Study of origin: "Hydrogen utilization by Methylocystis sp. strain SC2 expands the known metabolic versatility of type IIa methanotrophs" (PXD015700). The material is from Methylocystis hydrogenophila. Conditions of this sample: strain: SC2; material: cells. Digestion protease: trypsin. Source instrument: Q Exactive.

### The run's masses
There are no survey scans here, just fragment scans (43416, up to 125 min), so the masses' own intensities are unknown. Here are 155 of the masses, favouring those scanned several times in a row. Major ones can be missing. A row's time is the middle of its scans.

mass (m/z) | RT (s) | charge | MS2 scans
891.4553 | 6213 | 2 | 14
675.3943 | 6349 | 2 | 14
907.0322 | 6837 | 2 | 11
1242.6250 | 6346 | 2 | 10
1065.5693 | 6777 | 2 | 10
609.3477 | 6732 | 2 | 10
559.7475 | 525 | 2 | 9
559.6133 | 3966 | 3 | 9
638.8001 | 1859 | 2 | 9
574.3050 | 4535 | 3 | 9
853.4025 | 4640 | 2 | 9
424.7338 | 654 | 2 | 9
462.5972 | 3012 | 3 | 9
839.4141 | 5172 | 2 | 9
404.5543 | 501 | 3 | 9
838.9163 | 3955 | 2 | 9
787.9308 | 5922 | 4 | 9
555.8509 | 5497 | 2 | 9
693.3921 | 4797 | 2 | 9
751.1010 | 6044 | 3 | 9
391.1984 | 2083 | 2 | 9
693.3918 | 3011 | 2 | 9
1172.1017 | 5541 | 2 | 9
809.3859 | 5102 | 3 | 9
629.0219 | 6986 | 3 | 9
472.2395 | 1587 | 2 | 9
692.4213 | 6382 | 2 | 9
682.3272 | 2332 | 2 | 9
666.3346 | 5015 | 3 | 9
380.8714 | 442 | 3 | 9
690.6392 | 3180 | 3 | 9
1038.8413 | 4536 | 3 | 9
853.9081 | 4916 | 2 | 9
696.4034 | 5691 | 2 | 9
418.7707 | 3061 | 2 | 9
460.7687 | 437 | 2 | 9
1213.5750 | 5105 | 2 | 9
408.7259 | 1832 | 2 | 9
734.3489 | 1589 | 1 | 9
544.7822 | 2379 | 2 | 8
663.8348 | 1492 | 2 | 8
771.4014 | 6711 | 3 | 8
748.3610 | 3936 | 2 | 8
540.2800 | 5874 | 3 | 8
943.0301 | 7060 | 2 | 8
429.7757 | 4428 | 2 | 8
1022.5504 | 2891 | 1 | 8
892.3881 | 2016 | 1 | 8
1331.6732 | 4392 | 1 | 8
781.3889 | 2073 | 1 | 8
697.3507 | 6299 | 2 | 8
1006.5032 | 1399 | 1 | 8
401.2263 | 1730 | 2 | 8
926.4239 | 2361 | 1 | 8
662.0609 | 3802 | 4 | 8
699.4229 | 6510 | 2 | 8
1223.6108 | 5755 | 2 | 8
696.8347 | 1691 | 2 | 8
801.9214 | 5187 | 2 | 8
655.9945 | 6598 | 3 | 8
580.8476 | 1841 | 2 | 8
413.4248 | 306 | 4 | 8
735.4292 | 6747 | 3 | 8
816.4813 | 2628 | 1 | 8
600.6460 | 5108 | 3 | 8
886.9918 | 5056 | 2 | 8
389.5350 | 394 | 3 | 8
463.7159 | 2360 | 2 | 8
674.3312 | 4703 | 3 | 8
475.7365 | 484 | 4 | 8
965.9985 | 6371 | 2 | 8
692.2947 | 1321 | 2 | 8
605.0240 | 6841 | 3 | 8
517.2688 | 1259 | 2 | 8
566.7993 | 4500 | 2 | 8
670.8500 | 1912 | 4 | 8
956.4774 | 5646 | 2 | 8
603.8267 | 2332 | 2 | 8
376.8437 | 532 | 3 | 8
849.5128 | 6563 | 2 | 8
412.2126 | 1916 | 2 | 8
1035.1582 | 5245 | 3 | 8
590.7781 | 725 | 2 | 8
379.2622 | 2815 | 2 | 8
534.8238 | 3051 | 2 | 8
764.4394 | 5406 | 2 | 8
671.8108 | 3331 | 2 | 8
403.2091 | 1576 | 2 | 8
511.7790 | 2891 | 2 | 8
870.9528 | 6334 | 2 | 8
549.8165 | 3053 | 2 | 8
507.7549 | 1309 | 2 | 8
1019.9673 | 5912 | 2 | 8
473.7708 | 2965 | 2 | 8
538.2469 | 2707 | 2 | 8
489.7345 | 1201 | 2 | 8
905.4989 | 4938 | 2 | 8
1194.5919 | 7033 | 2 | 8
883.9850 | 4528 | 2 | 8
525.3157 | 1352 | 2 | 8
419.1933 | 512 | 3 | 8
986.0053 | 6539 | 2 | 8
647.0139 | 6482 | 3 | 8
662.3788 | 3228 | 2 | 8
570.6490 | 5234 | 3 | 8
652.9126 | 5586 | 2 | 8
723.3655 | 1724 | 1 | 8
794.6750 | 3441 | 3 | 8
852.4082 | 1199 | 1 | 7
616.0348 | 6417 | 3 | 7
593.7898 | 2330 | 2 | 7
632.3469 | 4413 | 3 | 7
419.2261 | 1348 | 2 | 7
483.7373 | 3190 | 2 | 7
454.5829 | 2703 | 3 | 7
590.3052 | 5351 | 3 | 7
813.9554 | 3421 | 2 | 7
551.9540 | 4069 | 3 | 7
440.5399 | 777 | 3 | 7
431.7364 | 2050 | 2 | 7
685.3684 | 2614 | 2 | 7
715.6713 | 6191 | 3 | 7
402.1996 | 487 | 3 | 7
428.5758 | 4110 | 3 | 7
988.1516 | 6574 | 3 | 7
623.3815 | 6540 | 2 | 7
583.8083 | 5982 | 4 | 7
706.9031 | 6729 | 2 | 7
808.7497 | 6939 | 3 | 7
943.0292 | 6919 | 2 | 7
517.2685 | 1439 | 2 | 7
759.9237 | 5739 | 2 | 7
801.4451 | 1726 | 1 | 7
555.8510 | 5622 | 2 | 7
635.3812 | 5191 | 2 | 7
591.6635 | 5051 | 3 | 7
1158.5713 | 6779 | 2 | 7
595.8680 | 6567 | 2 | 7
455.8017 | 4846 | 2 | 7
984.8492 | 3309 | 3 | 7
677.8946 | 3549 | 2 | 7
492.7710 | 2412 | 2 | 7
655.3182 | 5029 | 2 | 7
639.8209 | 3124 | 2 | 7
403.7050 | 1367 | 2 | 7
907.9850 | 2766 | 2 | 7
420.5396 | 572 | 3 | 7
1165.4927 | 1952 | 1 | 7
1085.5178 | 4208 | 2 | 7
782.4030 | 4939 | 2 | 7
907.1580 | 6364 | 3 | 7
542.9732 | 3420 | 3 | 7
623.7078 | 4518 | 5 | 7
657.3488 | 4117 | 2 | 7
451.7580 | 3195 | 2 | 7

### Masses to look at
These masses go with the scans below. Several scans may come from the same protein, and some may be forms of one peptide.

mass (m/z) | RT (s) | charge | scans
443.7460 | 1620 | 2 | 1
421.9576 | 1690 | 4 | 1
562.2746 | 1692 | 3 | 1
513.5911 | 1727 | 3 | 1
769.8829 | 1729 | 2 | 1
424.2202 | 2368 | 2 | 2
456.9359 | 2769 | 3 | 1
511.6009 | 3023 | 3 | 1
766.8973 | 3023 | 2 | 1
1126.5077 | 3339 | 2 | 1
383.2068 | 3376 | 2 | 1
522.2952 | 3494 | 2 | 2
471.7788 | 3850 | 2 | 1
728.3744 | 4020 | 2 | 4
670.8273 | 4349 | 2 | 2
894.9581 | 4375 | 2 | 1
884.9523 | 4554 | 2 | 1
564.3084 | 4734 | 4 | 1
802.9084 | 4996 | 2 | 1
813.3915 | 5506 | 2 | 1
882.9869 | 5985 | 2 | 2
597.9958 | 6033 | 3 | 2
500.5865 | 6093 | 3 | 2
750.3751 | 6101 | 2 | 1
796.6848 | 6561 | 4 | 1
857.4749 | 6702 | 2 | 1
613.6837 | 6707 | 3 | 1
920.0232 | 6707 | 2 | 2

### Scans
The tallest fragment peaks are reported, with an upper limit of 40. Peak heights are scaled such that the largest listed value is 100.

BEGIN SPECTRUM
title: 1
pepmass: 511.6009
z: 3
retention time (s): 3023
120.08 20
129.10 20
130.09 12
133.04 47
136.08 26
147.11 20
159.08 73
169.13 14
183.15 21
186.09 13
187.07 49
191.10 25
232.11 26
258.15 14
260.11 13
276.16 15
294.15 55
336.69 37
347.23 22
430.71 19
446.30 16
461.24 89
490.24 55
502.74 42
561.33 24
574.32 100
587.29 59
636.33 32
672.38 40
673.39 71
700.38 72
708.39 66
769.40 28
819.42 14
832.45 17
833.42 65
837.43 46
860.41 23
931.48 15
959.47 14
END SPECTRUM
Candidate: FRGEPIC[+57.0215]VIGQEK
Probability correct: 0.99
Protein: Acetyl-coenzyme A carboxylase carboxyl transferase subunit alpha (accA, A0ABX6EEH4, Methylocystis rosea)
Fragment ions: 574.32 -> y5, 461.24 -> y4, 700.38 -> b6, 673.39 -> y6, 833.42 -> y7, 587.29 -> b5, 490.24 -> b4, 294.15 -> b5²⁺, 133.04 -> imm C(cam), 672.38 -> a6, 232.11 -> int C[+57.0215]V-CO, 860.41 -> b7, 147.11 -> y1, 129.10 -> y1-H2O, 120.08 -> imm F, 430.71 -> b7²⁺, 276.16 -> y2, 931.48 -> a8, 959.47 -> b8, 258.15 -> y2-H2O, 260.11 -> int C[+57.0215]V, 186.09 -> int GQ, 130.09 -> y1-NH3
Probably mixed in: DAEFDVTVK, 2+, precursor 512.25. Ions: 187.07 -> b2, 347.23 -> y3, 446.30 -> y4, 561.33 -> y5, 708.39 -> y6, 837.43 -> y7

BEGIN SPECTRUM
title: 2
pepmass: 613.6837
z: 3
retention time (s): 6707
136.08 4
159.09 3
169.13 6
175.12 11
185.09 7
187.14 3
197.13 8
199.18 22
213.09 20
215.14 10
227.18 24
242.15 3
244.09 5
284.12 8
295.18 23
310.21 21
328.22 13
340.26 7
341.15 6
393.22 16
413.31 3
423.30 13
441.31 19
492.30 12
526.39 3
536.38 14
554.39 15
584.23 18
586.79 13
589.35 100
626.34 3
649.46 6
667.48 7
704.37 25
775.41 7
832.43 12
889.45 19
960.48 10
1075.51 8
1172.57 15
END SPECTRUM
Candidate: LLLTLLPDAGGADPVAFR
Probability correct: 0.99
Protein: Uncharacterized protein (EHO51_13450, A0A3G8M8K1, Methylocystis rosea)
Fragment ions: 589.35 -> y5, 704.37 -> y6, 227.18 -> b2, 295.18 -> y5²⁺, 199.18 -> a2, 310.21 -> int LLT-H2O, 213.09 -> int PD, 441.31 -> b4, 889.45 -> y9, 393.22 -> y3, 554.39 -> b5, 1172.57 -> y12, 536.38 -> b5-H2O, 423.30 -> b4-H2O, 586.79 -> y12²⁺, 328.22 -> int LLT, 492.30 -> y4, 832.43 -> y8, 175.12 -> y1, 960.48 -> y10, 215.14 -> int LT, 1075.51 -> y11, 284.12 -> int PDA, 197.13 -> int PV, 185.09 -> int PD-CO, 667.48 -> b6, 775.41 -> y7, 340.26 -> b3, 649.46 -> b6-H2O, 341.15 -> int PDAG, 169.13 -> int PV-CO, 244.09 -> int DAG, 187.14 -> int LT-CO, 526.39 -> a5, 413.31 -> a4

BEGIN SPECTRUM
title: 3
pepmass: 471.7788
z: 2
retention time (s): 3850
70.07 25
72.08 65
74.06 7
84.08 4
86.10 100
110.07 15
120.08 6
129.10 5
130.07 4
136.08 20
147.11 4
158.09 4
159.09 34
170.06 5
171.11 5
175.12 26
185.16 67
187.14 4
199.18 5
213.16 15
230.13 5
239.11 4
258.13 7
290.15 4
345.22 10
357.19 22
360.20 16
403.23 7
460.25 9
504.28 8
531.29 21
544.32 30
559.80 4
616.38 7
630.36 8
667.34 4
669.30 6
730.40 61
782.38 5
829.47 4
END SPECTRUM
Candidate: LVWAIGQR
Probability correct: 0.99
Protein: Uncharacterized protein (EHO51_13450, A0A3G8M8K1, Methylocystis rosea)
Fragment ions: 86.10 -> imm L/I, 185.16 -> a2, 72.08 -> imm V, 730.40 -> y6, 159.09 -> imm W, 544.32 -> y5, 175.12 -> y1, 357.19 -> y6-NH3²⁺, 360.20 -> y3, 213.16 -> b2, 258.13 -> int WA, 171.11 -> int IG, 230.13 -> int WA-CO, 158.09 -> y1-NH3, 829.47 -> y7

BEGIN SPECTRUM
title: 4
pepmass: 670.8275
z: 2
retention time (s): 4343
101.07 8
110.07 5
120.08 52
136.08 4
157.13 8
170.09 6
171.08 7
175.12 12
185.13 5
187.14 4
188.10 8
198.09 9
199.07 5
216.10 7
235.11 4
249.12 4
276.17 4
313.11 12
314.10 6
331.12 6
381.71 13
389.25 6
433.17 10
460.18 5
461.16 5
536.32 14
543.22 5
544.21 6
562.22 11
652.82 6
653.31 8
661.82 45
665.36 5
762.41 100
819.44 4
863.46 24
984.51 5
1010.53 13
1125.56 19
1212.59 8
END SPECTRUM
Candidate: QSDFTPEFLTR
Probability correct: 0.99
Protein: UDP-N-acetylglucosamine--N-acetylmuramyl-(pentapeptide) pyrophosphoryl-undecaprenol N-acetylglucosamine transferase (murG, A0A3G8M802, Methylocystis rosea)
Fragment ions: 762.41 -> y6, 120.08 -> imm F, 661.82 -> prec-H2O²⁺, 863.46 -> y7, 1125.56 -> y9, 536.32 -> y4, 1010.53 -> y8, 381.71 -> y6²⁺, 175.12 -> y1, 313.11 -> b3-H2O, 562.22 -> b5-NH3, 198.09 -> b2-H2O, 101.07 -> a1, 1212.59 -> y10, 188.10 -> a2, 216.10 -> b2, 389.25 -> y3, 314.10 -> b3-NH3, 331.12 -> b3, 665.36 -> y5, 460.18 -> b4-H2O, 199.07 -> b2-NH3, 461.16 -> b4-NH3, 276.17 -> y2, 249.12 -> int FT

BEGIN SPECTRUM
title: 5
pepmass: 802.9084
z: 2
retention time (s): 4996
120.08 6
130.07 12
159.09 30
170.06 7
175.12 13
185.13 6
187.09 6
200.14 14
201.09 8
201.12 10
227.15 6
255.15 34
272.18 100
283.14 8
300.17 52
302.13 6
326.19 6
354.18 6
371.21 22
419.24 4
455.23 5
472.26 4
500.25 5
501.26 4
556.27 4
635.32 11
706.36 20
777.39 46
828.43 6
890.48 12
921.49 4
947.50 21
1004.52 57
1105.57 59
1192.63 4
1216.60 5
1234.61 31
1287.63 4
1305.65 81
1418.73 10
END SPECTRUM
Candidate: WLAETGGIAASEMLR
Probability correct: 0.99
Protein: Phosphoribosylformylglycinamidine cyclo-ligase (purM, A0A3G8M975, Methylocystis rosea)
Fragment ions: 272.18 -> a2, 1305.65 -> y13, 1105.57 -> y11, 1004.52 -> y10, 300.17 -> b2, 777.39 -> y7, 1234.61 -> y12, 159.09 -> imm W, 371.21 -> b3, 947.50 -> y9, 706.36 -> y6, 175.12 -> y1, 890.48 -> y8, 635.32 -> y5, 1418.73 -> y14, 201.09 -> int AE, 302.13 -> int AET, 185.13 -> int LA, 500.25 -> b4, 1216.60 -> y12-H2O, 1287.63 -> y13-H2O, 472.26 -> a4, 419.24 -> y3

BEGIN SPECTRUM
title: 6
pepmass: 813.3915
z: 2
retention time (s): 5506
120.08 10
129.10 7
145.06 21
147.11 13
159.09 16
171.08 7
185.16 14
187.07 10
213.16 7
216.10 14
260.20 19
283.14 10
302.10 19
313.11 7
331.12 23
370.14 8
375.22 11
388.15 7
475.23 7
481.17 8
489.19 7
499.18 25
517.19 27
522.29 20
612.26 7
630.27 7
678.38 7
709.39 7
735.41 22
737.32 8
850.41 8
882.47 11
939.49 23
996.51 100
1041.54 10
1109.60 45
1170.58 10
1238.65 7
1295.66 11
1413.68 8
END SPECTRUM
Candidate: SGADGEIGGFGGVFDLK
Probability correct: 0.99
Protein: Phosphoribosylformylglycinamidine cyclo-ligase (purM, A0A3G8M975, Methylocystis rosea)
Fragment ions: 996.51 -> y10, 1109.60 -> y11, 517.19 -> b6, 499.18 -> b6-H2O, 939.49 -> y9, 331.12 -> b4, 735.41 -> y7, 145.06 -> b2, 522.29 -> y4, 260.20 -> y2, 302.10 -> int DGE, 216.10 -> b3, 147.11 -> y1, 1295.66 -> y13, 375.22 -> y3, 882.47 -> y8, 120.08 -> imm F, 187.07 -> int AD, 370.14 -> b5-H2O, 129.10 -> y1-H2O, 630.27 -> b7, 678.38 -> y6, 388.15 -> b5, 313.11 -> b4-H2O, 1238.65 -> y12, 489.19 -> a6, 612.26 -> b7-H2O

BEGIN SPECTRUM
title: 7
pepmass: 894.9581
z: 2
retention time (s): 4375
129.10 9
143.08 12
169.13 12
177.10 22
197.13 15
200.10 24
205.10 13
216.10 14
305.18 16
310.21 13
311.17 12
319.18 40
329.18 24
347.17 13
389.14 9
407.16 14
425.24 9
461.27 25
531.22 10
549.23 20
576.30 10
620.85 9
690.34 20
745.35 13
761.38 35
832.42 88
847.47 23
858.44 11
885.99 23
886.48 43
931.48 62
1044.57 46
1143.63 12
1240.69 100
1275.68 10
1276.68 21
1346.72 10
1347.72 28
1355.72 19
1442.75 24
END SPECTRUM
Candidate: AAGFSDPVLVAANDGVGTK
Probability correct: 0.99
Protein: Phosphoribosylformylglycinamidine cyclo-ligase (purM, A0A3G8M975, Methylocystis rosea)
Fragment ions: 1240.69 -> y13, 832.42 -> y9, 931.48 -> y10, 1044.57 -> y11, 319.18 -> a4, 761.38 -> y8, 461.27 -> y5, 200.10 -> b3, 1442.75 -> y15, 177.10 -> int GF-CO, 549.23 -> b6, 690.34 -> y7, 1355.72 -> y14, 305.18 -> y3, 197.13 -> int PV, 407.16 -> int GFSD, 347.17 -> b4, 205.10 -> int GF, 310.21 -> int PVL, 745.35 -> b8, 1143.63 -> y12, 143.08 -> b2, 169.13 -> int PV-CO, 858.44 -> b9, 531.22 -> b6-H2O, 576.30 -> y6, 425.24 -> int DPVL, 129.10 -> y1-H2O, 620.85 -> y13²⁺
Probably mixed in: QSLIAGGWKPNVGYGLK, 2+, precursor 894.49. Ions: 216.10 -> b2, 329.18 -> b3, 847.47 -> y8, 1275.68 -> y12, 1346.72 -> y13

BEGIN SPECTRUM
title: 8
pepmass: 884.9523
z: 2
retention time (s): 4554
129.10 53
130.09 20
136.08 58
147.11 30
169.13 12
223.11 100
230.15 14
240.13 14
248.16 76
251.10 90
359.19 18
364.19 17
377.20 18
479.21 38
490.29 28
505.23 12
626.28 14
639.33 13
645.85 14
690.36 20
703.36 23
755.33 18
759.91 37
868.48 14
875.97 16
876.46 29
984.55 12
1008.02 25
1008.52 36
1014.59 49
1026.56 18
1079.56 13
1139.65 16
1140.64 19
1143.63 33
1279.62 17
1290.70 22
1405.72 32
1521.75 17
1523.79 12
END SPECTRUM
Candidate: SYLDFEKPVAELETK
Probability correct: 0.99
Protein: Acetyl-coenzyme A carboxylase carboxyl transferase subunit alpha (accA, A0ABX6EEH4, Methylocystis rosea)
Fragment ions: 223.11 -> a2, 251.10 -> b2, 248.16 -> y2, 136.08 -> imm Y, 129.10 -> y1-H2O, 1014.59 -> y9, 479.21 -> b4, 759.91 -> y13²⁺, 1143.63 -> y10, 1405.72 -> y12, 147.11 -> y1, 490.29 -> y4, 703.36 -> y12²⁺, 1290.70 -> y11, 130.09 -> y1-NH3, 690.36 -> y6, 755.33 -> b6, 377.20 -> y3, 359.19 -> y3-H2O, 364.19 -> b3, 1521.75 -> b13, 1279.62 -> b11, 230.15 -> y2-H2O, 645.85 -> y11²⁺, 626.28 -> b5, 868.48 -> y8-H2O, 639.33 -> int PVAELE, 505.23 -> int LDFE

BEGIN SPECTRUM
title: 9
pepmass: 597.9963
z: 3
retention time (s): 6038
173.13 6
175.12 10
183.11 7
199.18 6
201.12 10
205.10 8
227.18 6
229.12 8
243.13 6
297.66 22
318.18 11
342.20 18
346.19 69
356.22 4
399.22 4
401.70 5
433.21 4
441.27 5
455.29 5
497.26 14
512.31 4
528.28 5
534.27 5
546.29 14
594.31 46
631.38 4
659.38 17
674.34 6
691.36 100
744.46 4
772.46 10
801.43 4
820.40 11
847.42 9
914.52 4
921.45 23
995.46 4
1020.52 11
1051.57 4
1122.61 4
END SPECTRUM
Candidate: FGIIDLIVTEPPGGAHR
Probability correct: 0.99
Protein: Acetyl-coenzyme A carboxylase carboxyl transferase subunit alpha (accA, A0ABX6EEH4, Methylocystis rosea)
Fragment ions: 691.36 -> y7, 346.19 -> y7²⁺, 594.31 -> y6, 921.45 -> y9, 297.66 -> y6²⁺, 342.20 -> int IID, 659.38 -> b6, 497.26 -> y5, 546.29 -> b5, 820.40 -> y8, 318.18 -> b3, 1020.52 -> y10, 175.12 -> y1, 201.12 -> int VT, 772.46 -> b7, 229.12 -> int ID, 205.10 -> b2, 183.11 -> int VT-H2O, 173.13 -> int VT-CO, 199.18 -> int II-CO, 227.18 -> int II, 674.34 -> y7-NH3, 455.29 -> int IIDL, 528.28 -> b5-H2O, 401.70 -> y8-H2O²⁺, 441.27 -> int DLIV, 399.22 -> int GIID, 744.46 -> a7, 631.38 -> a6

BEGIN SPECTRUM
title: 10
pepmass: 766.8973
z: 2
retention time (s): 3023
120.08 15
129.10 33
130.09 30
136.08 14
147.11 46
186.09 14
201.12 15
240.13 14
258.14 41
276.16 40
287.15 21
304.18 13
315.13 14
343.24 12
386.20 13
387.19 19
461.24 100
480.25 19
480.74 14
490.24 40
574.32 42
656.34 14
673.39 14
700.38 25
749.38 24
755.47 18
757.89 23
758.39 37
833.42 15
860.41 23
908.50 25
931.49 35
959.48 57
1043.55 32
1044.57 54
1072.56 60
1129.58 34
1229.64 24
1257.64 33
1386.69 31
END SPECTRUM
Same neutral mass as scan 1, at another charge and at about the same time. Recurring here: that scan's b7, b8, y1, y2, y4, y5, y6 and y7.
Candidate: FRGEPIC[+57.0215]VIGQEK
Probability correct: 0.99
Protein: Acetyl-coenzyme A carboxylase carboxyl transferase subunit alpha (accA, A0ABX6EEH4, Methylocystis rosea)
Fragment ions: 461.24 -> y4, 1072.56 -> b9, 959.48 -> b8, 1044.57 -> a9, 147.11 -> y1, 574.32 -> y5, 258.14 -> y2-H2O, 490.24 -> b4, 276.16 -> y2, 758.39 -> prec-NH3²⁺, 931.49 -> a8, 1129.58 -> b10, 1257.64 -> b11, 129.10 -> y1-H2O, 1043.55 -> y9, 1386.69 -> b12, 130.09 -> y1-NH3, 700.38 -> b6, 860.41 -> b7, 757.89 -> prec-H2O²⁺, 287.15 -> b2-NH3, 480.25 -> b8²⁺, 387.19 -> y3-NH3, 833.42 -> y7, 120.08 -> imm F, 673.39 -> y6, 315.13 -> int GQE, 186.09 -> int GQ, 386.20 -> y3-H2O, 304.18 -> b2

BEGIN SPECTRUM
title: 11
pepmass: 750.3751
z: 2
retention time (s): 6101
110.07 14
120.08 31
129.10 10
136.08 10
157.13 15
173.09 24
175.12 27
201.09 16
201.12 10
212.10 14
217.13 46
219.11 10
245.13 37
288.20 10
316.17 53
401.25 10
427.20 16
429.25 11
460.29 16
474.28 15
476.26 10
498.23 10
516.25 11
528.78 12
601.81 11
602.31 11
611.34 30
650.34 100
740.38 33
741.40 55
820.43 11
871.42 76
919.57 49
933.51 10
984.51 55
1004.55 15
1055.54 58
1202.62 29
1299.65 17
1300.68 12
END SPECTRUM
Candidate: EAPFAIMEHWLR
Probability correct: 0.99
Protein: Uncharacterized protein (EHO51_13450, A0A3G8M8K1, Methylocystis rosea)
Fragment ions: 650.34 -> y10²⁺, 871.42 -> y6, 1055.54 -> y8, 984.51 -> y7, 316.17 -> int APF, 217.13 -> int PF-CO, 245.13 -> int PF, 740.38 -> y5, 120.08 -> imm F, 611.34 -> y4, 1202.62 -> y9, 175.12 -> y1, 173.09 -> a2, 427.20 -> b4-H2O, 201.09 -> b2, 474.28 -> y3, 110.07 -> imm H, 601.81 -> y9²⁺, 429.25 -> int PFAI, 516.25 -> b5, 219.11 -> int FA, 288.20 -> y2, 498.23 -> b5-H2O
Probably mixed in: NNIHIIDLAQTVPLLHQALK, 3+, precursor 751.10. Ions: 820.43 -> b7, 919.57 -> y8, 933.51 -> b8, 1004.55 -> b9

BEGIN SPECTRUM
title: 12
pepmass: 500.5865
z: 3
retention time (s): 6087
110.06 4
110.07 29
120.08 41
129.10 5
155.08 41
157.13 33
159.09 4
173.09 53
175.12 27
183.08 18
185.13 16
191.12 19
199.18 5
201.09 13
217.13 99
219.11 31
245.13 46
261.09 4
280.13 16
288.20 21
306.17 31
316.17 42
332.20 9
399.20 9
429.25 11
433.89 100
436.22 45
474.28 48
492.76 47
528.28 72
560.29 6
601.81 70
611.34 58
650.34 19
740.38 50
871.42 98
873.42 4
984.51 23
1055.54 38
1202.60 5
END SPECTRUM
Same neutral mass as scan 11, in a different charge state and at about the same time. Shared peaks include that scan's y3, y4, y5, y6, y7, y8, y9²⁺ and y10²⁺.
Candidate: EAPFAIMEHWLR
Probability correct: 0.99
Protein: Uncharacterized protein (EHO51_13450, A0A3G8M8K1, Methylocystis rosea)
Fragment ions: 433.89 -> y10³⁺, 217.13 -> int PF-CO, 871.42 -> y6, 528.28 -> y8²⁺, 601.81 -> y9²⁺, 611.34 -> y4, 173.09 -> a2, 740.38 -> y5, 474.28 -> y3, 492.76 -> y7²⁺, 245.13 -> int PF, 436.22 -> y6²⁺, 316.17 -> int APF, 120.08 -> imm F, 1055.54 -> y8, 157.13 -> int AI-CO, 306.17 -> y4²⁺, 219.11 -> int FA, 110.07 -> imm H, 175.12 -> y1, 984.51 -> y7, 288.20 -> y2, 650.34 -> y10²⁺, 191.12 -> int FA-CO, 183.08 -> b2-H2O, 280.13 -> b3-H2O, 185.13 -> int AI, 201.09 -> b2, 429.25 -> int PFAI, 332.20 -> int FAI, 560.29 -> int PFAIM, 261.09 -> int ME, 159.09 -> imm W

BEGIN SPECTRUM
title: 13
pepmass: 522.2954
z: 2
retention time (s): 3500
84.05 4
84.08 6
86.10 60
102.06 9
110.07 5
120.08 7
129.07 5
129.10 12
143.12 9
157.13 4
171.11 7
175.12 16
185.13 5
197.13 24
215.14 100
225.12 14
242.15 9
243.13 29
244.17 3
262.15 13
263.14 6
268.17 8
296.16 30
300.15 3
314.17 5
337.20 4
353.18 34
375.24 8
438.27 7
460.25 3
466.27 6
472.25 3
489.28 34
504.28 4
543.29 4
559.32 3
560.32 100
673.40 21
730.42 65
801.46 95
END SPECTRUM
Candidate: ELAGLANLSR
Probability correct: 0.99
Protein: Acetyl-coenzyme A carboxylase carboxyl transferase subunit alpha (accA, A0ABX6EEH4, Methylocystis rosea)
Fragment ions: 560.32 -> y5, 215.14 -> a2, 801.46 -> y8, 730.42 -> y7, 86.10 -> imm L/I, 489.28 -> y4, 353.18 -> b4-H2O, 296.16 -> b3-H2O, 243.13 -> b2, 673.40 -> y6, 175.12 -> y1, 225.12 -> b2-H2O, 262.15 -> y2, 143.12 -> int GL-CO, 102.06 -> a1, 242.15 -> int LAG, 375.24 -> y3, 171.11 -> int GL, 466.27 -> b5-H2O, 185.13 -> int LA, 314.17 -> b3, 129.07 -> int AG, 543.29 -> y5-NH3, 157.13 -> int LA-CO, 337.20 -> y6²⁺, 84.05 -> imm E-H2O, 472.25 -> y4-NH3

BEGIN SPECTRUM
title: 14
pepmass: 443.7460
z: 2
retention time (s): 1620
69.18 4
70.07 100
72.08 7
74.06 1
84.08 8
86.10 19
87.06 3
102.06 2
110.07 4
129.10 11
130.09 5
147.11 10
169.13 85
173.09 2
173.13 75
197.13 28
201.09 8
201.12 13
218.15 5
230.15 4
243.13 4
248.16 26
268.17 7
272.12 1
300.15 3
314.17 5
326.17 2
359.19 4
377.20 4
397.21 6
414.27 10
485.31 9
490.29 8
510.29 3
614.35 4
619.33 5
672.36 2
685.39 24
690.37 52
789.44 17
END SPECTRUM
Against scan 8, this peptide measures about 882.41 Da lighter. The peaks in common include scan 8's y1, y2, y3, y4 and y6. Moved by the same mass: that scan's b11 to 397.21 (b4 here).
Candidate: PVAELETK
Probability correct: 0.99
Protein: Acetyl-coenzyme A carboxylase carboxyl transferase subunit alpha (accA, A0ABX6EEH4, Methylocystis rosea)
Fragment ions: 70.07 -> imm P, 169.13 -> a2, 690.37 -> y6, 197.13 -> b2, 248.16 -> y2, 86.10 -> imm L/I, 789.44 -> y7, 129.10 -> y1-H2O, 147.11 -> y1, 490.29 -> y4, 84.08 -> imm K-NH3, 201.09 -> int AE, 72.08 -> imm V, 268.17 -> b3, 397.21 -> b4, 130.09 -> y1-NH3, 619.33 -> y5, 314.17 -> int AEL, 377.20 -> y3, 359.19 -> y3-H2O, 243.13 -> int EL, 230.15 -> y2-H2O, 510.29 -> b5, 300.15 -> int VAE, 672.36 -> y6-H2O, 173.09 -> int AE-CO, 102.06 -> imm E, 74.06 -> imm T

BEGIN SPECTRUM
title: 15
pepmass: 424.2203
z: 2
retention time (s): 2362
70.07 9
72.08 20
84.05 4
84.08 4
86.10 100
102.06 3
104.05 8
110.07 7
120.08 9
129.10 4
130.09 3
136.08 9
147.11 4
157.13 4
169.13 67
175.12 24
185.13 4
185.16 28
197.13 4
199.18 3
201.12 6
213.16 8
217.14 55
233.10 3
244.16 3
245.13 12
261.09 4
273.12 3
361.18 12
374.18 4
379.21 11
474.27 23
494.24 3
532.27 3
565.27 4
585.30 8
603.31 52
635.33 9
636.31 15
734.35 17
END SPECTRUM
Candidate: LMELADR
Probability correct: 0.99
Protein: Acetyl-coenzyme A carboxylase carboxyl transferase subunit alpha (accA, A0ABX6EEH4, Methylocystis rosea)
Fragment ions: 86.10 -> imm L/I, 217.14 -> a2, 603.31 -> y5, 175.12 -> y1, 474.27 -> y4, 734.35 -> y6, 245.13 -> b2, 361.18 -> y3, 104.05 -> imm M, 585.30 -> y5-H2O, 261.09 -> int ME, 185.13 -> int LA, 157.13 -> int LA-CO, 374.18 -> b3, 84.05 -> imm E-H2O, 102.06 -> imm E, 233.10 -> int ME-CO, 273.12 -> y2-NH3

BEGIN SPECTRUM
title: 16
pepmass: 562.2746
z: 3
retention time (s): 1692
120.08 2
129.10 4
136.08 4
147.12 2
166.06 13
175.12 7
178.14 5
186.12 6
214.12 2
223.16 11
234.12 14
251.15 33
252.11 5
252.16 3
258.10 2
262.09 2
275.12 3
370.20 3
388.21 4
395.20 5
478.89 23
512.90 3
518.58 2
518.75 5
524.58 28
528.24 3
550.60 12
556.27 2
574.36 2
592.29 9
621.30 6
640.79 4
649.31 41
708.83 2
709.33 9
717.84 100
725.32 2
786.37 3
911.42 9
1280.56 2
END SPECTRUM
Candidate: LHHNFGMARPEGYR
Probability correct: 0.99
Protein: Acetyl-coenzyme A carboxylase carboxyl transferase subunit alpha (accA, A0ABX6EEH4, Methylocystis rosea)
Fragment ions: 717.84 -> y12²⁺, 251.15 -> b2, 524.58 -> y13³⁺, 478.89 -> y12³⁺, 223.16 -> a2, 592.29 -> y10²⁺, 709.33 -> y12-NH3²⁺, 621.30 -> y5, 395.20 -> y3, 252.11 -> int HN, 518.75 -> y9²⁺, 640.79 -> y11-NH3²⁺, 388.21 -> b3, 136.08 -> imm Y, 370.20 -> b3-H2O, 275.12 -> int HH, 786.37 -> y13²⁺, 120.08 -> imm F, 556.27 -> prec-H2O³⁺, 708.83 -> y12-H2O²⁺

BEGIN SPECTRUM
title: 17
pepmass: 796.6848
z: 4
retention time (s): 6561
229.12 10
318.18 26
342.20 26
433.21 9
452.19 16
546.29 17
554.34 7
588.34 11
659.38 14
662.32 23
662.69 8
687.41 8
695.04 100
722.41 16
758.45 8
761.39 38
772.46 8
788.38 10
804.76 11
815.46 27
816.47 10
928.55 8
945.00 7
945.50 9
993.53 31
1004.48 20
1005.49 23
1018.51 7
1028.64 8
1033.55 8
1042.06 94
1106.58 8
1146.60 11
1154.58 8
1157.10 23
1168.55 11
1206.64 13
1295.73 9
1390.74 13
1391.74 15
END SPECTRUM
Compared with scan 9, this peptide measures about 1391.74 Da heavier. Shared peaks include that scan's b3, b5, b6 and b7. Shifted by that mass, divided by the ion's charge: that scan's y7²⁺ to 1042.06 (y22²⁺ here).
Candidate: FGIIDLIVTEPPGGAHRDPQAAIGAVGEALAK
Probability correct: 0.99
Protein: Acetyl-coenzyme A carboxylase carboxyl transferase subunit alpha (accA, A0ABX6EEH4, Methylocystis rosea)
Fragment ions: 695.04 -> y22³⁺, 1042.06 -> y22²⁺, 993.53 -> b19²⁺, 815.46 -> y9, 318.18 -> b3, 342.20 -> int IID, 1157.10 -> y24²⁺, 546.29 -> b5, 1391.74 -> b28²⁺, 659.38 -> b6, 1206.64 -> y25²⁺, 588.34 -> y6, 804.76 -> y25³⁺, 229.12 -> int ID, 945.50 -> b18²⁺ isotope, 1295.73 -> b12, 687.41 -> y7, 928.55 -> y10, 758.45 -> y8, 1033.55 -> y22-NH3²⁺, 662.69 -> b19³⁺, 772.46 -> b7, 1106.58 -> y23²⁺, 945.00 -> b18²⁺
Probably mixed in: GHEGAPLVIGDVMYLHTPFPNNVYALDLK, 4+, precursor 795.91. Ions: 452.19 -> b5, 662.32 -> b7, 722.41 -> y6, 761.39 -> b8, 1390.74 -> y12

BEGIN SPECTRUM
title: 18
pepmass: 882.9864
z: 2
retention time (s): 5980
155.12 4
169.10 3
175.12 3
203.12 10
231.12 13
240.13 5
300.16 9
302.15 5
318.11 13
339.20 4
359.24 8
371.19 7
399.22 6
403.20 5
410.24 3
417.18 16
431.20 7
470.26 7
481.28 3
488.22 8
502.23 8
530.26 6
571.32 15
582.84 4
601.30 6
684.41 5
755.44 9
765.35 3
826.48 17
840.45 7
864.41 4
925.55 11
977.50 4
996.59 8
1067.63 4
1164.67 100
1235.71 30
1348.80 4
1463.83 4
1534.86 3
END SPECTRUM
Candidate: VMADIAPAAVAALPDALR
Probability correct: 0.99
Protein: UDP-N-acetylglucosamine--N-acetylmuramyl-(pentapeptide) pyrophosphoryl-undecaprenol N-acetylglucosamine transferase (murG, A0A3G8M802, Methylocystis rosea)
Fragment ions: 1164.67 -> y12, 1235.71 -> y13, 826.48 -> y8, 417.18 -> b4, 571.32 -> y5, 318.11 -> int MAD, 231.12 -> b2, 925.55 -> y9, 203.12 -> a2, 755.44 -> y7, 300.16 -> int ADI, 996.59 -> y10, 359.24 -> y3, 371.19 -> int ADIA, 431.20 -> int MADI, 530.26 -> b5, 601.30 -> b6, 684.41 -> y6, 302.15 -> b3, 240.13 -> int APA, 1067.63 -> y11, 339.20 -> int PAAV, 1348.80 -> y14, 1463.83 -> y15, 582.84 -> y12²⁺, 169.10 -> int AP, 1534.86 -> y16, 481.28 -> int PAAVAA, 175.12 -> y1, 410.24 -> int PAAVA

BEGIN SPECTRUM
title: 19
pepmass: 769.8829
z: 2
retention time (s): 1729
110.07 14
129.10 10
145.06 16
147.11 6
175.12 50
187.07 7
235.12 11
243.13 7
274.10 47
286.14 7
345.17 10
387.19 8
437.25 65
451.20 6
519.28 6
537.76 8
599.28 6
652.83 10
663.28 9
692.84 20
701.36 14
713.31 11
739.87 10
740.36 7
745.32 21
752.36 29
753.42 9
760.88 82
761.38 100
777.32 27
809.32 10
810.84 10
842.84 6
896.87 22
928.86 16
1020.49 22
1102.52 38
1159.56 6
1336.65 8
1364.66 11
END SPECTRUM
Candidate: HPQRPHFSDYVR
Probability correct: 0.90
Protein: Acetyl-coenzyme A carboxylase carboxyl transferase subunit alpha (accA, A0ABX6EEH4, Methylocystis rosea)
Fragment ions: 761.38 -> prec-NH3²⁺, 760.88 -> prec-H2O²⁺, 437.25 -> y3, 175.12 -> y1, 1102.52 -> b9, 1020.49 -> y8, 692.84 -> y11-NH3²⁺, 701.36 -> y11²⁺, 110.07 -> imm H, 1364.66 -> b11, 235.12 -> b2, 652.83 -> y10²⁺, 345.17 -> b3-H2O, 1336.65 -> a11, 519.28 -> b4, 1159.56 -> y9-NH3

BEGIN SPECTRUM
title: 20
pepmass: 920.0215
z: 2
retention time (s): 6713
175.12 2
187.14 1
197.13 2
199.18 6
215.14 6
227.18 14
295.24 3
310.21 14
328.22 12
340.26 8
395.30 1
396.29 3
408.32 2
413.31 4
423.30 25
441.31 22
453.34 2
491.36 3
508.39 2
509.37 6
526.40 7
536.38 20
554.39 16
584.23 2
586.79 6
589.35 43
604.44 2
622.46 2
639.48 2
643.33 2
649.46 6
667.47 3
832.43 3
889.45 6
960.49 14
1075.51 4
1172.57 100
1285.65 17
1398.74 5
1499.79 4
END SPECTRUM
The same neutral mass as scan 2, at another charge and at about the same time. Shared peaks include that scan's y1, y5, y8, y9, y10, y11, y12 and y12²⁺.
Candidate: LLLTLLPDAGGADPVAFR
Probability correct: 0.99
Protein: Uncharacterized protein (EHO51_13450, A0A3G8M8K1, Methylocystis rosea)
Fragment ions: 1172.57 -> y12, 589.35 -> y5, 423.30 -> b4-H2O, 441.31 -> b4, 536.38 -> b5-H2O, 1285.65 -> y13, 554.39 -> b5, 960.49 -> y10, 227.18 -> b2, 310.21 -> int LLT-H2O, 328.22 -> int LLT, 340.26 -> b3, 526.40 -> a5, 889.45 -> y9, 215.14 -> int LT, 199.18 -> a2, 586.79 -> y12²⁺, 649.46 -> b6-H2O, 1398.74 -> y14, 413.31 -> a4, 1499.79 -> y15, 1075.51 -> y11, 667.47 -> b6, 832.43 -> y8, 643.33 -> y13²⁺, 175.12 -> y1, 197.13 -> int PV, 639.48 -> a6, 187.14 -> int LT-CO

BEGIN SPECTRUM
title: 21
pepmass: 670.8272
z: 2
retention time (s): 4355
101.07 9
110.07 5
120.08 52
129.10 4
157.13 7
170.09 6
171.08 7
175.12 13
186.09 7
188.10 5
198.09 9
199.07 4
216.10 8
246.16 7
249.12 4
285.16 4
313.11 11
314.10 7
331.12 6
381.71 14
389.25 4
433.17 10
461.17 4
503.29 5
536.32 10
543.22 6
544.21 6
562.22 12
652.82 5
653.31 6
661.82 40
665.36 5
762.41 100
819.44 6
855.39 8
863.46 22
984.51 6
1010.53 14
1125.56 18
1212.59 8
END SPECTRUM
Same precursor as scan 4 and at about the same time. Shared peaks include that scan's y4, y5, y6, y6²⁺, y7, y8, y9 and y10.
Candidate: QSDFTPEFLTR
Probability correct: 0.99
Protein: UDP-N-acetylglucosamine--N-acetylmuramyl-(pentapeptide) pyrophosphoryl-undecaprenol N-acetylglucosamine transferase (murG, A0A3G8M802, Methylocystis rosea)
Fragment ions: 762.41 -> y6, 120.08 -> imm F, 661.82 -> prec-H2O²⁺, 863.46 -> y7, 1125.56 -> y9, 1010.53 -> y8, 381.71 -> y6²⁺, 175.12 -> y1, 562.22 -> b5-NH3, 313.11 -> b3-H2O, 536.32 -> y4, 101.07 -> a1, 198.09 -> b2-H2O, 216.10 -> b2, 1212.59 -> y10, 314.10 -> b3-NH3, 331.12 -> b3, 188.10 -> a2, 665.36 -> y5, 199.07 -> b2-NH3, 461.17 -> b4-NH3, 389.25 -> y3, 249.12 -> int FT

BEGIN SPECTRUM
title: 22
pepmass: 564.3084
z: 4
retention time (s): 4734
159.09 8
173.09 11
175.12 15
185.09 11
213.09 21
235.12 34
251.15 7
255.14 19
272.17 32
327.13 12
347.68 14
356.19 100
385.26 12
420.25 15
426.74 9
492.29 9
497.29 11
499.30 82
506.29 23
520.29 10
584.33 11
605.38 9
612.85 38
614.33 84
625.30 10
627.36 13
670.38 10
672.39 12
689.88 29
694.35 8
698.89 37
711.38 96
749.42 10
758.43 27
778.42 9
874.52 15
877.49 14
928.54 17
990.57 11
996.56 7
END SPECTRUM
Candidate: ATPHIVALAHITGGGFPDNLPR
Probability correct: 0.99
Protein: Phosphoribosylformylglycinamidine cyclo-ligase (purM, A0A3G8M975, Methylocystis rosea)
Fragment ions: 356.19 -> y6²⁺, 711.38 -> y6, 614.33 -> y5, 499.30 -> y4, 698.89 -> b15²⁺, 235.12 -> int PH, 272.17 -> y2, 689.88 -> b15-H2O²⁺, 506.29 -> b10²⁺, 213.09 -> int PD, 255.14 -> y2-NH3, 874.52 -> b9, 175.12 -> y1, 347.68 -> y6-NH3²⁺, 385.26 -> y3, 327.13 -> int PDN, 672.39 -> b7-H2O, 173.09 -> b2, 497.29 -> b10-H2O²⁺, 185.09 -> int PD-CO, 670.38 -> b14²⁺, 520.29 -> b5, 492.29 -> a5, 694.35 -> y6-NH3, 251.15 -> int HI

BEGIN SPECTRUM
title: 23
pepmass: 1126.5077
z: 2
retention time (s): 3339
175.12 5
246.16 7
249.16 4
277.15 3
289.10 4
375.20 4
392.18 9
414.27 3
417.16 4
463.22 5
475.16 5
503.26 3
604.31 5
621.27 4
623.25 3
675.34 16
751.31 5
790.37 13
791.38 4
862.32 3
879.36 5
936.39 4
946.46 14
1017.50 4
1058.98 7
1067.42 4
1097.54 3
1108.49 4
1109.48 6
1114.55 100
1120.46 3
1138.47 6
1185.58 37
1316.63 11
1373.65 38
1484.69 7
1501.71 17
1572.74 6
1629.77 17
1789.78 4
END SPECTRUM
Candidate: YLDAC[+57.0215]GAQGMAPAGVDATQEAR
Probability correct: 0.99
Protein: Uncharacterized protein (EHO51_13450, A0A3G8M8K1, Methylocystis rosea)
Fragment ions: 1114.55 -> y11, 1373.65 -> y14, 1185.58 -> y12, 1629.77 -> y17, 1501.71 -> y15, 675.34 -> y6, 946.46 -> y9, 790.37 -> y7, 1316.63 -> y13, 392.18 -> b3, 246.16 -> y2, 1484.69 -> y15-NH3, 1572.74 -> y16, 1138.47 -> b11, 751.31 -> b7, 463.22 -> b4, 879.36 -> b8, 175.12 -> y1, 604.31 -> y5, 417.16 -> int C[+57.0215]GAQ, 289.10 -> int AC[+57.0215]G, 1017.50 -> y10, 1789.78 -> y18, 1067.42 -> b10, 249.16 -> a2, 936.39 -> b9, 375.20 -> y3, 503.26 -> y4, 277.15 -> b2, 623.25 -> b5, 1120.46 -> b11-H2O

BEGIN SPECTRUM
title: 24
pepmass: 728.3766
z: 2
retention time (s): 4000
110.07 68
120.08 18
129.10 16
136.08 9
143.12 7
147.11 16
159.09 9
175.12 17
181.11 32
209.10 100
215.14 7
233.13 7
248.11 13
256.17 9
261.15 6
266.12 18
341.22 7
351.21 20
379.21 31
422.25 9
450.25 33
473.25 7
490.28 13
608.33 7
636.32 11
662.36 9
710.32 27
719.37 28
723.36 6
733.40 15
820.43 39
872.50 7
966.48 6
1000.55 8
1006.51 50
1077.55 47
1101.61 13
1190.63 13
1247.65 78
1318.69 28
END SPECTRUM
Candidate: HAGLAWSATAPFAR
Probability correct: 0.99
Protein: Phosphoribosylformylglycinamidine cyclo-ligase (purM, A0A3G8M975, Methylocystis rosea)
Fragment ions: 209.10 -> b2, 1247.65 -> y12, 110.07 -> imm H, 1006.51 -> y9, 1077.55 -> y10, 820.43 -> y8, 450.25 -> b5, 181.11 -> a2, 379.21 -> b4, 1318.69 -> y13, 719.37 -> prec-H2O²⁺, 351.21 -> a4, 266.12 -> b3, 120.08 -> imm F, 175.12 -> y1, 733.40 -> y7, 490.28 -> y4, 248.11 -> b3-H2O, 1190.63 -> y11, 636.32 -> b6, 662.36 -> y6, 422.25 -> a5, 159.09 -> imm W, 608.33 -> a6, 473.25 -> y4-NH3, 966.48 -> b10, 723.36 -> b7

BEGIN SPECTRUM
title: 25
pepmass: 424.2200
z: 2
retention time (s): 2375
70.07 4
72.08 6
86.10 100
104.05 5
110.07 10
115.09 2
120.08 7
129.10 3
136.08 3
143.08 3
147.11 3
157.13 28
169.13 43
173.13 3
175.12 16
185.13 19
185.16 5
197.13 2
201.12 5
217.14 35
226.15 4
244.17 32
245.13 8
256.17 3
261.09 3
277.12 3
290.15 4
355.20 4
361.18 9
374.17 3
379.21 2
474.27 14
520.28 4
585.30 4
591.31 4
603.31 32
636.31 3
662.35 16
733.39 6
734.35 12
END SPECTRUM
The same precursor as scan 15 and at about the same time. Recurring here: scan 15's b2, b3, y1, y3, y4, y5 and y6.
Candidate: LMELADR
Probability correct: 0.99
Protein: Acetyl-coenzyme A carboxylase carboxyl transferase subunit alpha (accA, A0ABX6EEH4, Methylocystis rosea)
Fragment ions: 86.10 -> imm L/I, 217.14 -> a2, 603.31 -> y5, 157.13 -> int LA-CO, 185.13 -> int LA, 175.12 -> y1, 474.27 -> y4, 734.35 -> y6, 361.18 -> y3, 245.13 -> b2, 104.05 -> imm M, 585.30 -> y5-H2O, 290.15 -> y2, 374.17 -> b3, 261.09 -> int ME

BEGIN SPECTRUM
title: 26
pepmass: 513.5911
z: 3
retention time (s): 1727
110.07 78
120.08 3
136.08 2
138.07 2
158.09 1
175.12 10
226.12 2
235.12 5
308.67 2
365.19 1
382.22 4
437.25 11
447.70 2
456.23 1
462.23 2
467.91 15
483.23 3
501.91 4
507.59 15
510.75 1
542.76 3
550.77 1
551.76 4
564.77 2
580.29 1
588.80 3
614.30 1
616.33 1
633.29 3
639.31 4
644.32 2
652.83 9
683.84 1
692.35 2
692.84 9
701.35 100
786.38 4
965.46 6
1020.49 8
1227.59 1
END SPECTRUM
The same neutral mass as scan 19, in a different charge state and at about the same time. The peaks in common include scan 19's b2, y1, y3, y8, y10²⁺ and y11²⁺.
Candidate: HPQRPHFSDYVR
Probability correct: 0.99
Protein: Acetyl-coenzyme A carboxylase carboxyl transferase subunit alpha (accA, A0ABX6EEH4, Methylocystis rosea)
Fragment ions: 701.35 -> y11²⁺, 110.07 -> imm H, 507.59 -> prec-H2O³⁺, 467.91 -> y11³⁺, 437.25 -> y3, 175.12 -> y1, 652.83 -> y10²⁺, 692.84 -> y11-NH3²⁺, 1020.49 -> y8, 235.12 -> b2, 639.31 -> y5, 551.76 -> b9²⁺, 382.22 -> int PQR, 786.38 -> y6, 542.76 -> b9-H2O²⁺, 633.29 -> b10²⁺, 588.80 -> y9²⁺, 120.08 -> imm F, 644.32 -> y10-NH3²⁺, 136.08 -> imm Y, 226.12 -> int PQ, 692.35 -> y11-H2O²⁺, 308.67 -> b5²⁺, 616.33 -> b5, 580.29 -> y9-NH3²⁺, 158.09 -> y1-NH3, 510.75 -> y8²⁺

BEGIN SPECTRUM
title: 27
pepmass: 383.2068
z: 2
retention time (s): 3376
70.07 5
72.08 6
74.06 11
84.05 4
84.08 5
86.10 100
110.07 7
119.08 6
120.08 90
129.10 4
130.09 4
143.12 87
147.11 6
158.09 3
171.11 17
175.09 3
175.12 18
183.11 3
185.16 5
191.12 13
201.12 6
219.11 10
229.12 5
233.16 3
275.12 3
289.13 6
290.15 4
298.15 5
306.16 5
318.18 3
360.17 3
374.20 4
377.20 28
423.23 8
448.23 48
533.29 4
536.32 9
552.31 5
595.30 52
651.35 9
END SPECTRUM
Candidate: GLFAAMR
Probability correct: 0.98
Protein: Uncharacterized protein (EHO51_13450, A0A3G8M8K1, Methylocystis rosea)
Fragment ions: 86.10 -> imm L/I, 120.08 -> imm F, 143.12 -> a2, 595.30 -> y5, 448.23 -> y4, 377.20 -> y3, 175.12 -> y1, 171.11 -> b2, 191.12 -> int FA-CO, 219.11 -> int FA, 289.13 -> y2-NH3, 298.15 -> y5²⁺, 306.16 -> y2, 374.20 -> prec-H2O²⁺, 290.15 -> int FAA, 318.18 -> b3, 158.09 -> y1-NH3, 360.17 -> y3-NH3

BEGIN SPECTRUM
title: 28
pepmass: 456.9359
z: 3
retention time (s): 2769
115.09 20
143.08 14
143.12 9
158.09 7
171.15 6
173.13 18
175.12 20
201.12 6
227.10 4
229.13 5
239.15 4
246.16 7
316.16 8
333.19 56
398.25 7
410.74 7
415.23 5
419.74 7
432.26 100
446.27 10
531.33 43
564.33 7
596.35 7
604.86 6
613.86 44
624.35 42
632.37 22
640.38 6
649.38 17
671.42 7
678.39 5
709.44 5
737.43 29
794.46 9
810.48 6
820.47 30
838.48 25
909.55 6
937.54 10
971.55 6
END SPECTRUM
Candidate: AAVRPELTVVSAR
Probability correct: 0.99
Protein: Uncharacterized protein (EHO51_13450, A0A3G8M8K1, Methylocystis rosea)
Fragment ions: 432.26 -> y4, 333.19 -> y3, 613.86 -> y11²⁺, 531.33 -> y5, 624.35 -> b6, 820.47 -> b8-H2O, 737.43 -> b7, 838.48 -> b8, 632.37 -> y6, 115.09 -> a2, 175.12 -> y1, 173.13 -> int TV-CO, 649.38 -> y12²⁺, 143.08 -> b2, 937.54 -> b9, 316.16 -> y3-NH3, 398.25 -> b4, 419.74 -> b8²⁺, 596.35 -> a6, 410.74 -> b8-H2O²⁺, 246.16 -> y2, 158.09 -> y1-NH3, 564.33 -> y10²⁺, 909.55 -> a9, 201.12 -> int TV, 604.86 -> y11-H2O²⁺, 971.55 -> y9, 640.38 -> y12-H2O²⁺, 709.44 -> a7, 229.13 -> y2-NH3, 415.23 -> y4-NH3, 239.15 -> b5-H2O²⁺, 227.10 -> int PE

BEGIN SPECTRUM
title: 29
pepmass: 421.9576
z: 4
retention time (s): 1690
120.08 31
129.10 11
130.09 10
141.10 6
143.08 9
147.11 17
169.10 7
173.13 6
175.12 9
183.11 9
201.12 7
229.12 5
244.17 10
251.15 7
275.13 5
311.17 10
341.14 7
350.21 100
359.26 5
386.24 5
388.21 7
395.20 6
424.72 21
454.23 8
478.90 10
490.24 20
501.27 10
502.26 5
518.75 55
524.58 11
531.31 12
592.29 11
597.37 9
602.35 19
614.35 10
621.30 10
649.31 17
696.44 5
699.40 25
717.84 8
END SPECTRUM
Same neutral mass as scan 16, in a different charge state and at about the same time. Recurring here: scan 16's b3, y3, y5, y9²⁺, y10²⁺, y12²⁺, y12³⁺ and y13³⁺.
Candidate: LHHNFGMARPEGYR
Probability correct: 0.99
Protein: Acetyl-coenzyme A carboxylase carboxyl transferase subunit alpha (accA, A0ABX6EEH4, Methylocystis rosea)
Fragment ions: 518.75 -> y9²⁺, 120.08 -> imm F, 424.72 -> y7²⁺, 490.24 -> y8²⁺, 592.29 -> y10²⁺, 524.58 -> y13³⁺, 621.30 -> y5, 478.90 -> y12³⁺, 175.12 -> y1, 717.84 -> y12²⁺, 388.21 -> b3, 251.15 -> b2, 395.20 -> y3, 275.13 -> int HH, 502.26 -> b4

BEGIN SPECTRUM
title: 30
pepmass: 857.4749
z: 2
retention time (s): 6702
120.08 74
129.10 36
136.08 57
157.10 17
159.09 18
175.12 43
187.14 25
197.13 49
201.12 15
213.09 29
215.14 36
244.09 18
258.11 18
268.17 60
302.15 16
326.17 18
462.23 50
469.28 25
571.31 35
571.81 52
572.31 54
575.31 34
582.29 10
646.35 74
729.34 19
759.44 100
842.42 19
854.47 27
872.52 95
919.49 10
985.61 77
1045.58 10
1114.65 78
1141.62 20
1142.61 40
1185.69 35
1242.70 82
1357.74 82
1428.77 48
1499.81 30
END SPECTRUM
Candidate: LTAADGAELILALSAER
Probability correct: 0.99
Protein: a variant or close relative of Uncharacterized protein (EHO51_13450, A0A3G8M8K1, Methylocystis rosea)
Fragment ions: 759.44 -> y7, 872.52 -> y8, 1357.74 -> y13, 1242.70 -> y12, 1114.65 -> y10, 985.61 -> y9, 646.35 -> y6, 268.17 -> b3-H2O, 462.23 -> y4, 197.13 -> b2-H2O, 1428.77 -> y14, 175.12 -> y1, 215.14 -> b2, 1185.69 -> y11, 575.31 -> y5, 1499.81 -> y15, 187.14 -> a2, 729.34 -> b8, 842.42 -> b9, 244.09 -> int ADG, 258.11 -> int AAD, 201.12 -> int LS, 582.29 -> b7-H2O

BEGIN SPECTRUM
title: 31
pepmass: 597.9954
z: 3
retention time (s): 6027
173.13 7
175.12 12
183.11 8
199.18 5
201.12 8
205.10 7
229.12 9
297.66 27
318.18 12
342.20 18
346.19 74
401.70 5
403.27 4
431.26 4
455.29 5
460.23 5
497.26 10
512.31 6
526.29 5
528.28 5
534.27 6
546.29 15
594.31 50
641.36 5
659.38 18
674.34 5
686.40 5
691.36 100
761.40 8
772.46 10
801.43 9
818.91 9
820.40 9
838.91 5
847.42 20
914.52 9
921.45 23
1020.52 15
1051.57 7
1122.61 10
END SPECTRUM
Same precursor as scan 9 and at about the same time. Shared peaks include scan 9's y5, y6, y6²⁺, y7, y7²⁺, y8, y9 and y10.
Candidate: FGIIDLIVTEPPGGAHR
Probability correct: 0.99
Protein: Acetyl-coenzyme A carboxylase carboxyl transferase subunit alpha (accA, A0ABX6EEH4, Methylocystis rosea)
Fragment ions: 691.36 -> y7, 346.19 -> y7²⁺, 594.31 -> y6, 297.66 -> y6²⁺, 921.45 -> y9, 659.38 -> b6, 342.20 -> int IID, 546.29 -> b5, 1020.52 -> y10, 318.18 -> b3, 175.12 -> y1, 497.26 -> y5, 772.46 -> b7, 820.40 -> y8, 229.12 -> int ID, 183.11 -> int VT-H2O, 201.12 -> int VT, 173.13 -> int VT-CO, 205.10 -> b2, 674.34 -> y7-NH3, 528.28 -> b5-H2O, 401.70 -> y8-H2O²⁺, 455.29 -> int IIDL, 641.36 -> b6-H2O, 403.27 -> a4, 431.26 -> b4

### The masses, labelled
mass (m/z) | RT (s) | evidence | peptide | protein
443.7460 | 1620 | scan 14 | PVAELETK | accA
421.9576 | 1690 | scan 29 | LHHNFGMARPEGYR | accA
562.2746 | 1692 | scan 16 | LHHNFGMARPEGYR | accA
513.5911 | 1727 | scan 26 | HPQRPHFSDYVR | accA
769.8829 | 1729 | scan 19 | HPQRPHFSDYVR | accA
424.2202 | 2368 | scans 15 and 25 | LMELADR | accA
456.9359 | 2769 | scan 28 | AAVRPELTVVSAR | Uncharacterized protein (A0A3G8M8K1)
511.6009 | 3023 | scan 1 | FRGEPIC[+57.0215]VIGQEK | accA
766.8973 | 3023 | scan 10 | FRGEPIC[+57.0215]VIGQEK | accA
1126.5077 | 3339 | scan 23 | YLDAC[+57.0215]GAQGMAPAGVDATQEAR | Uncharacterized protein (A0A3G8M8K1)
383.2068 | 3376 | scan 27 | GLFAAMR | Uncharacterized protein (A0A3G8M8K1)
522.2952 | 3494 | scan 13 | ELAGLANLSR | accA
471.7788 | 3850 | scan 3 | LVWAIGQR | Uncharacterized protein (A0A3G8M8K1)
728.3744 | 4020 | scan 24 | HAGLAWSATAPFAR | purM
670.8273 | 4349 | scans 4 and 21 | QSDFTPEFLTR | murG
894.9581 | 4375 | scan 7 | AAGFSDPVLVAANDGVGTK | purM
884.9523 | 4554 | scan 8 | SYLDFEKPVAELETK | accA
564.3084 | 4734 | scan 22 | ATPHIVALAHITGGGFPDNLPR | purM
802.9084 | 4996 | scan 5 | WLAETGGIAASEMLR | purM
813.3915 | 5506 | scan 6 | SGADGEIGGFGGVFDLK | purM
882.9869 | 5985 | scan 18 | VMADIAPAAVAALPDALR | murG
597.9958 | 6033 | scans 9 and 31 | FGIIDLIVTEPPGGAHR | accA
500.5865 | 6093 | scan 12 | EAPFAIMEHWLR | Uncharacterized protein (A0A3G8M8K1)
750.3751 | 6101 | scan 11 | EAPFAIMEHWLR | Uncharacterized protein (A0A3G8M8K1)
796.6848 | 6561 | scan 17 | FGIIDLIVTEPPGGAHRDPQAAIGAVGEALAK | accA
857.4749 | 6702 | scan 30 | LTAADGAELILALSAER | a variant or close relative of Uncharacterized protein (A0A3G8M8K1)
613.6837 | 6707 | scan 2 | LLLTLLPDAGGADPVAFR | Uncharacterized protein (A0A3G8M8K1)
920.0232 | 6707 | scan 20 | LLLTLLPDAGGADPVAFR | Uncharacterized protein (A0A3G8M8K1)

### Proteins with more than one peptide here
- Scans 1, 8, 9, 10, 13, 14, 15, 16, 17, 19, 25, 26, 29 and 31: 9 peptides of Acetyl-coenzyme A carboxylase carboxyl transferase subunit alpha (accA, A0ABX6EEH4, Methylocystis rosea). These scans cover residues 3-17, 66-77, 105-117, 125-138, 143-149 and 258-299 of its 321 residues.
- Scans 2, 3, 11, 12, 20, 23, 27, 28 and 30: 7 peptides of Uncharacterized protein (EHO51_13450, A0A3G8M8K1, Methylocystis rosea) or of its close relatives.
- Scans 4, 18 and 21: 2 peptides of UDP-N-acetylglucosamine--N-acetylmuramyl-(pentapeptide) pyrophosphoryl-undecaprenol N-acetylglucosamine transferase (murG, A0A3G8M802, Methylocystis rosea). These scans cover residues 198-215 and 312-322 of its 369 residues.
- Scans 5, 6, 7, 22 and 24: 5 peptides of Phosphoribosylformylglycinamidine cyclo-ligase (purM, A0A3G8M975, Methylocystis rosea). These scans cover residues 87-122, 254-267, 292-313 and 336-350 of its 403 residues.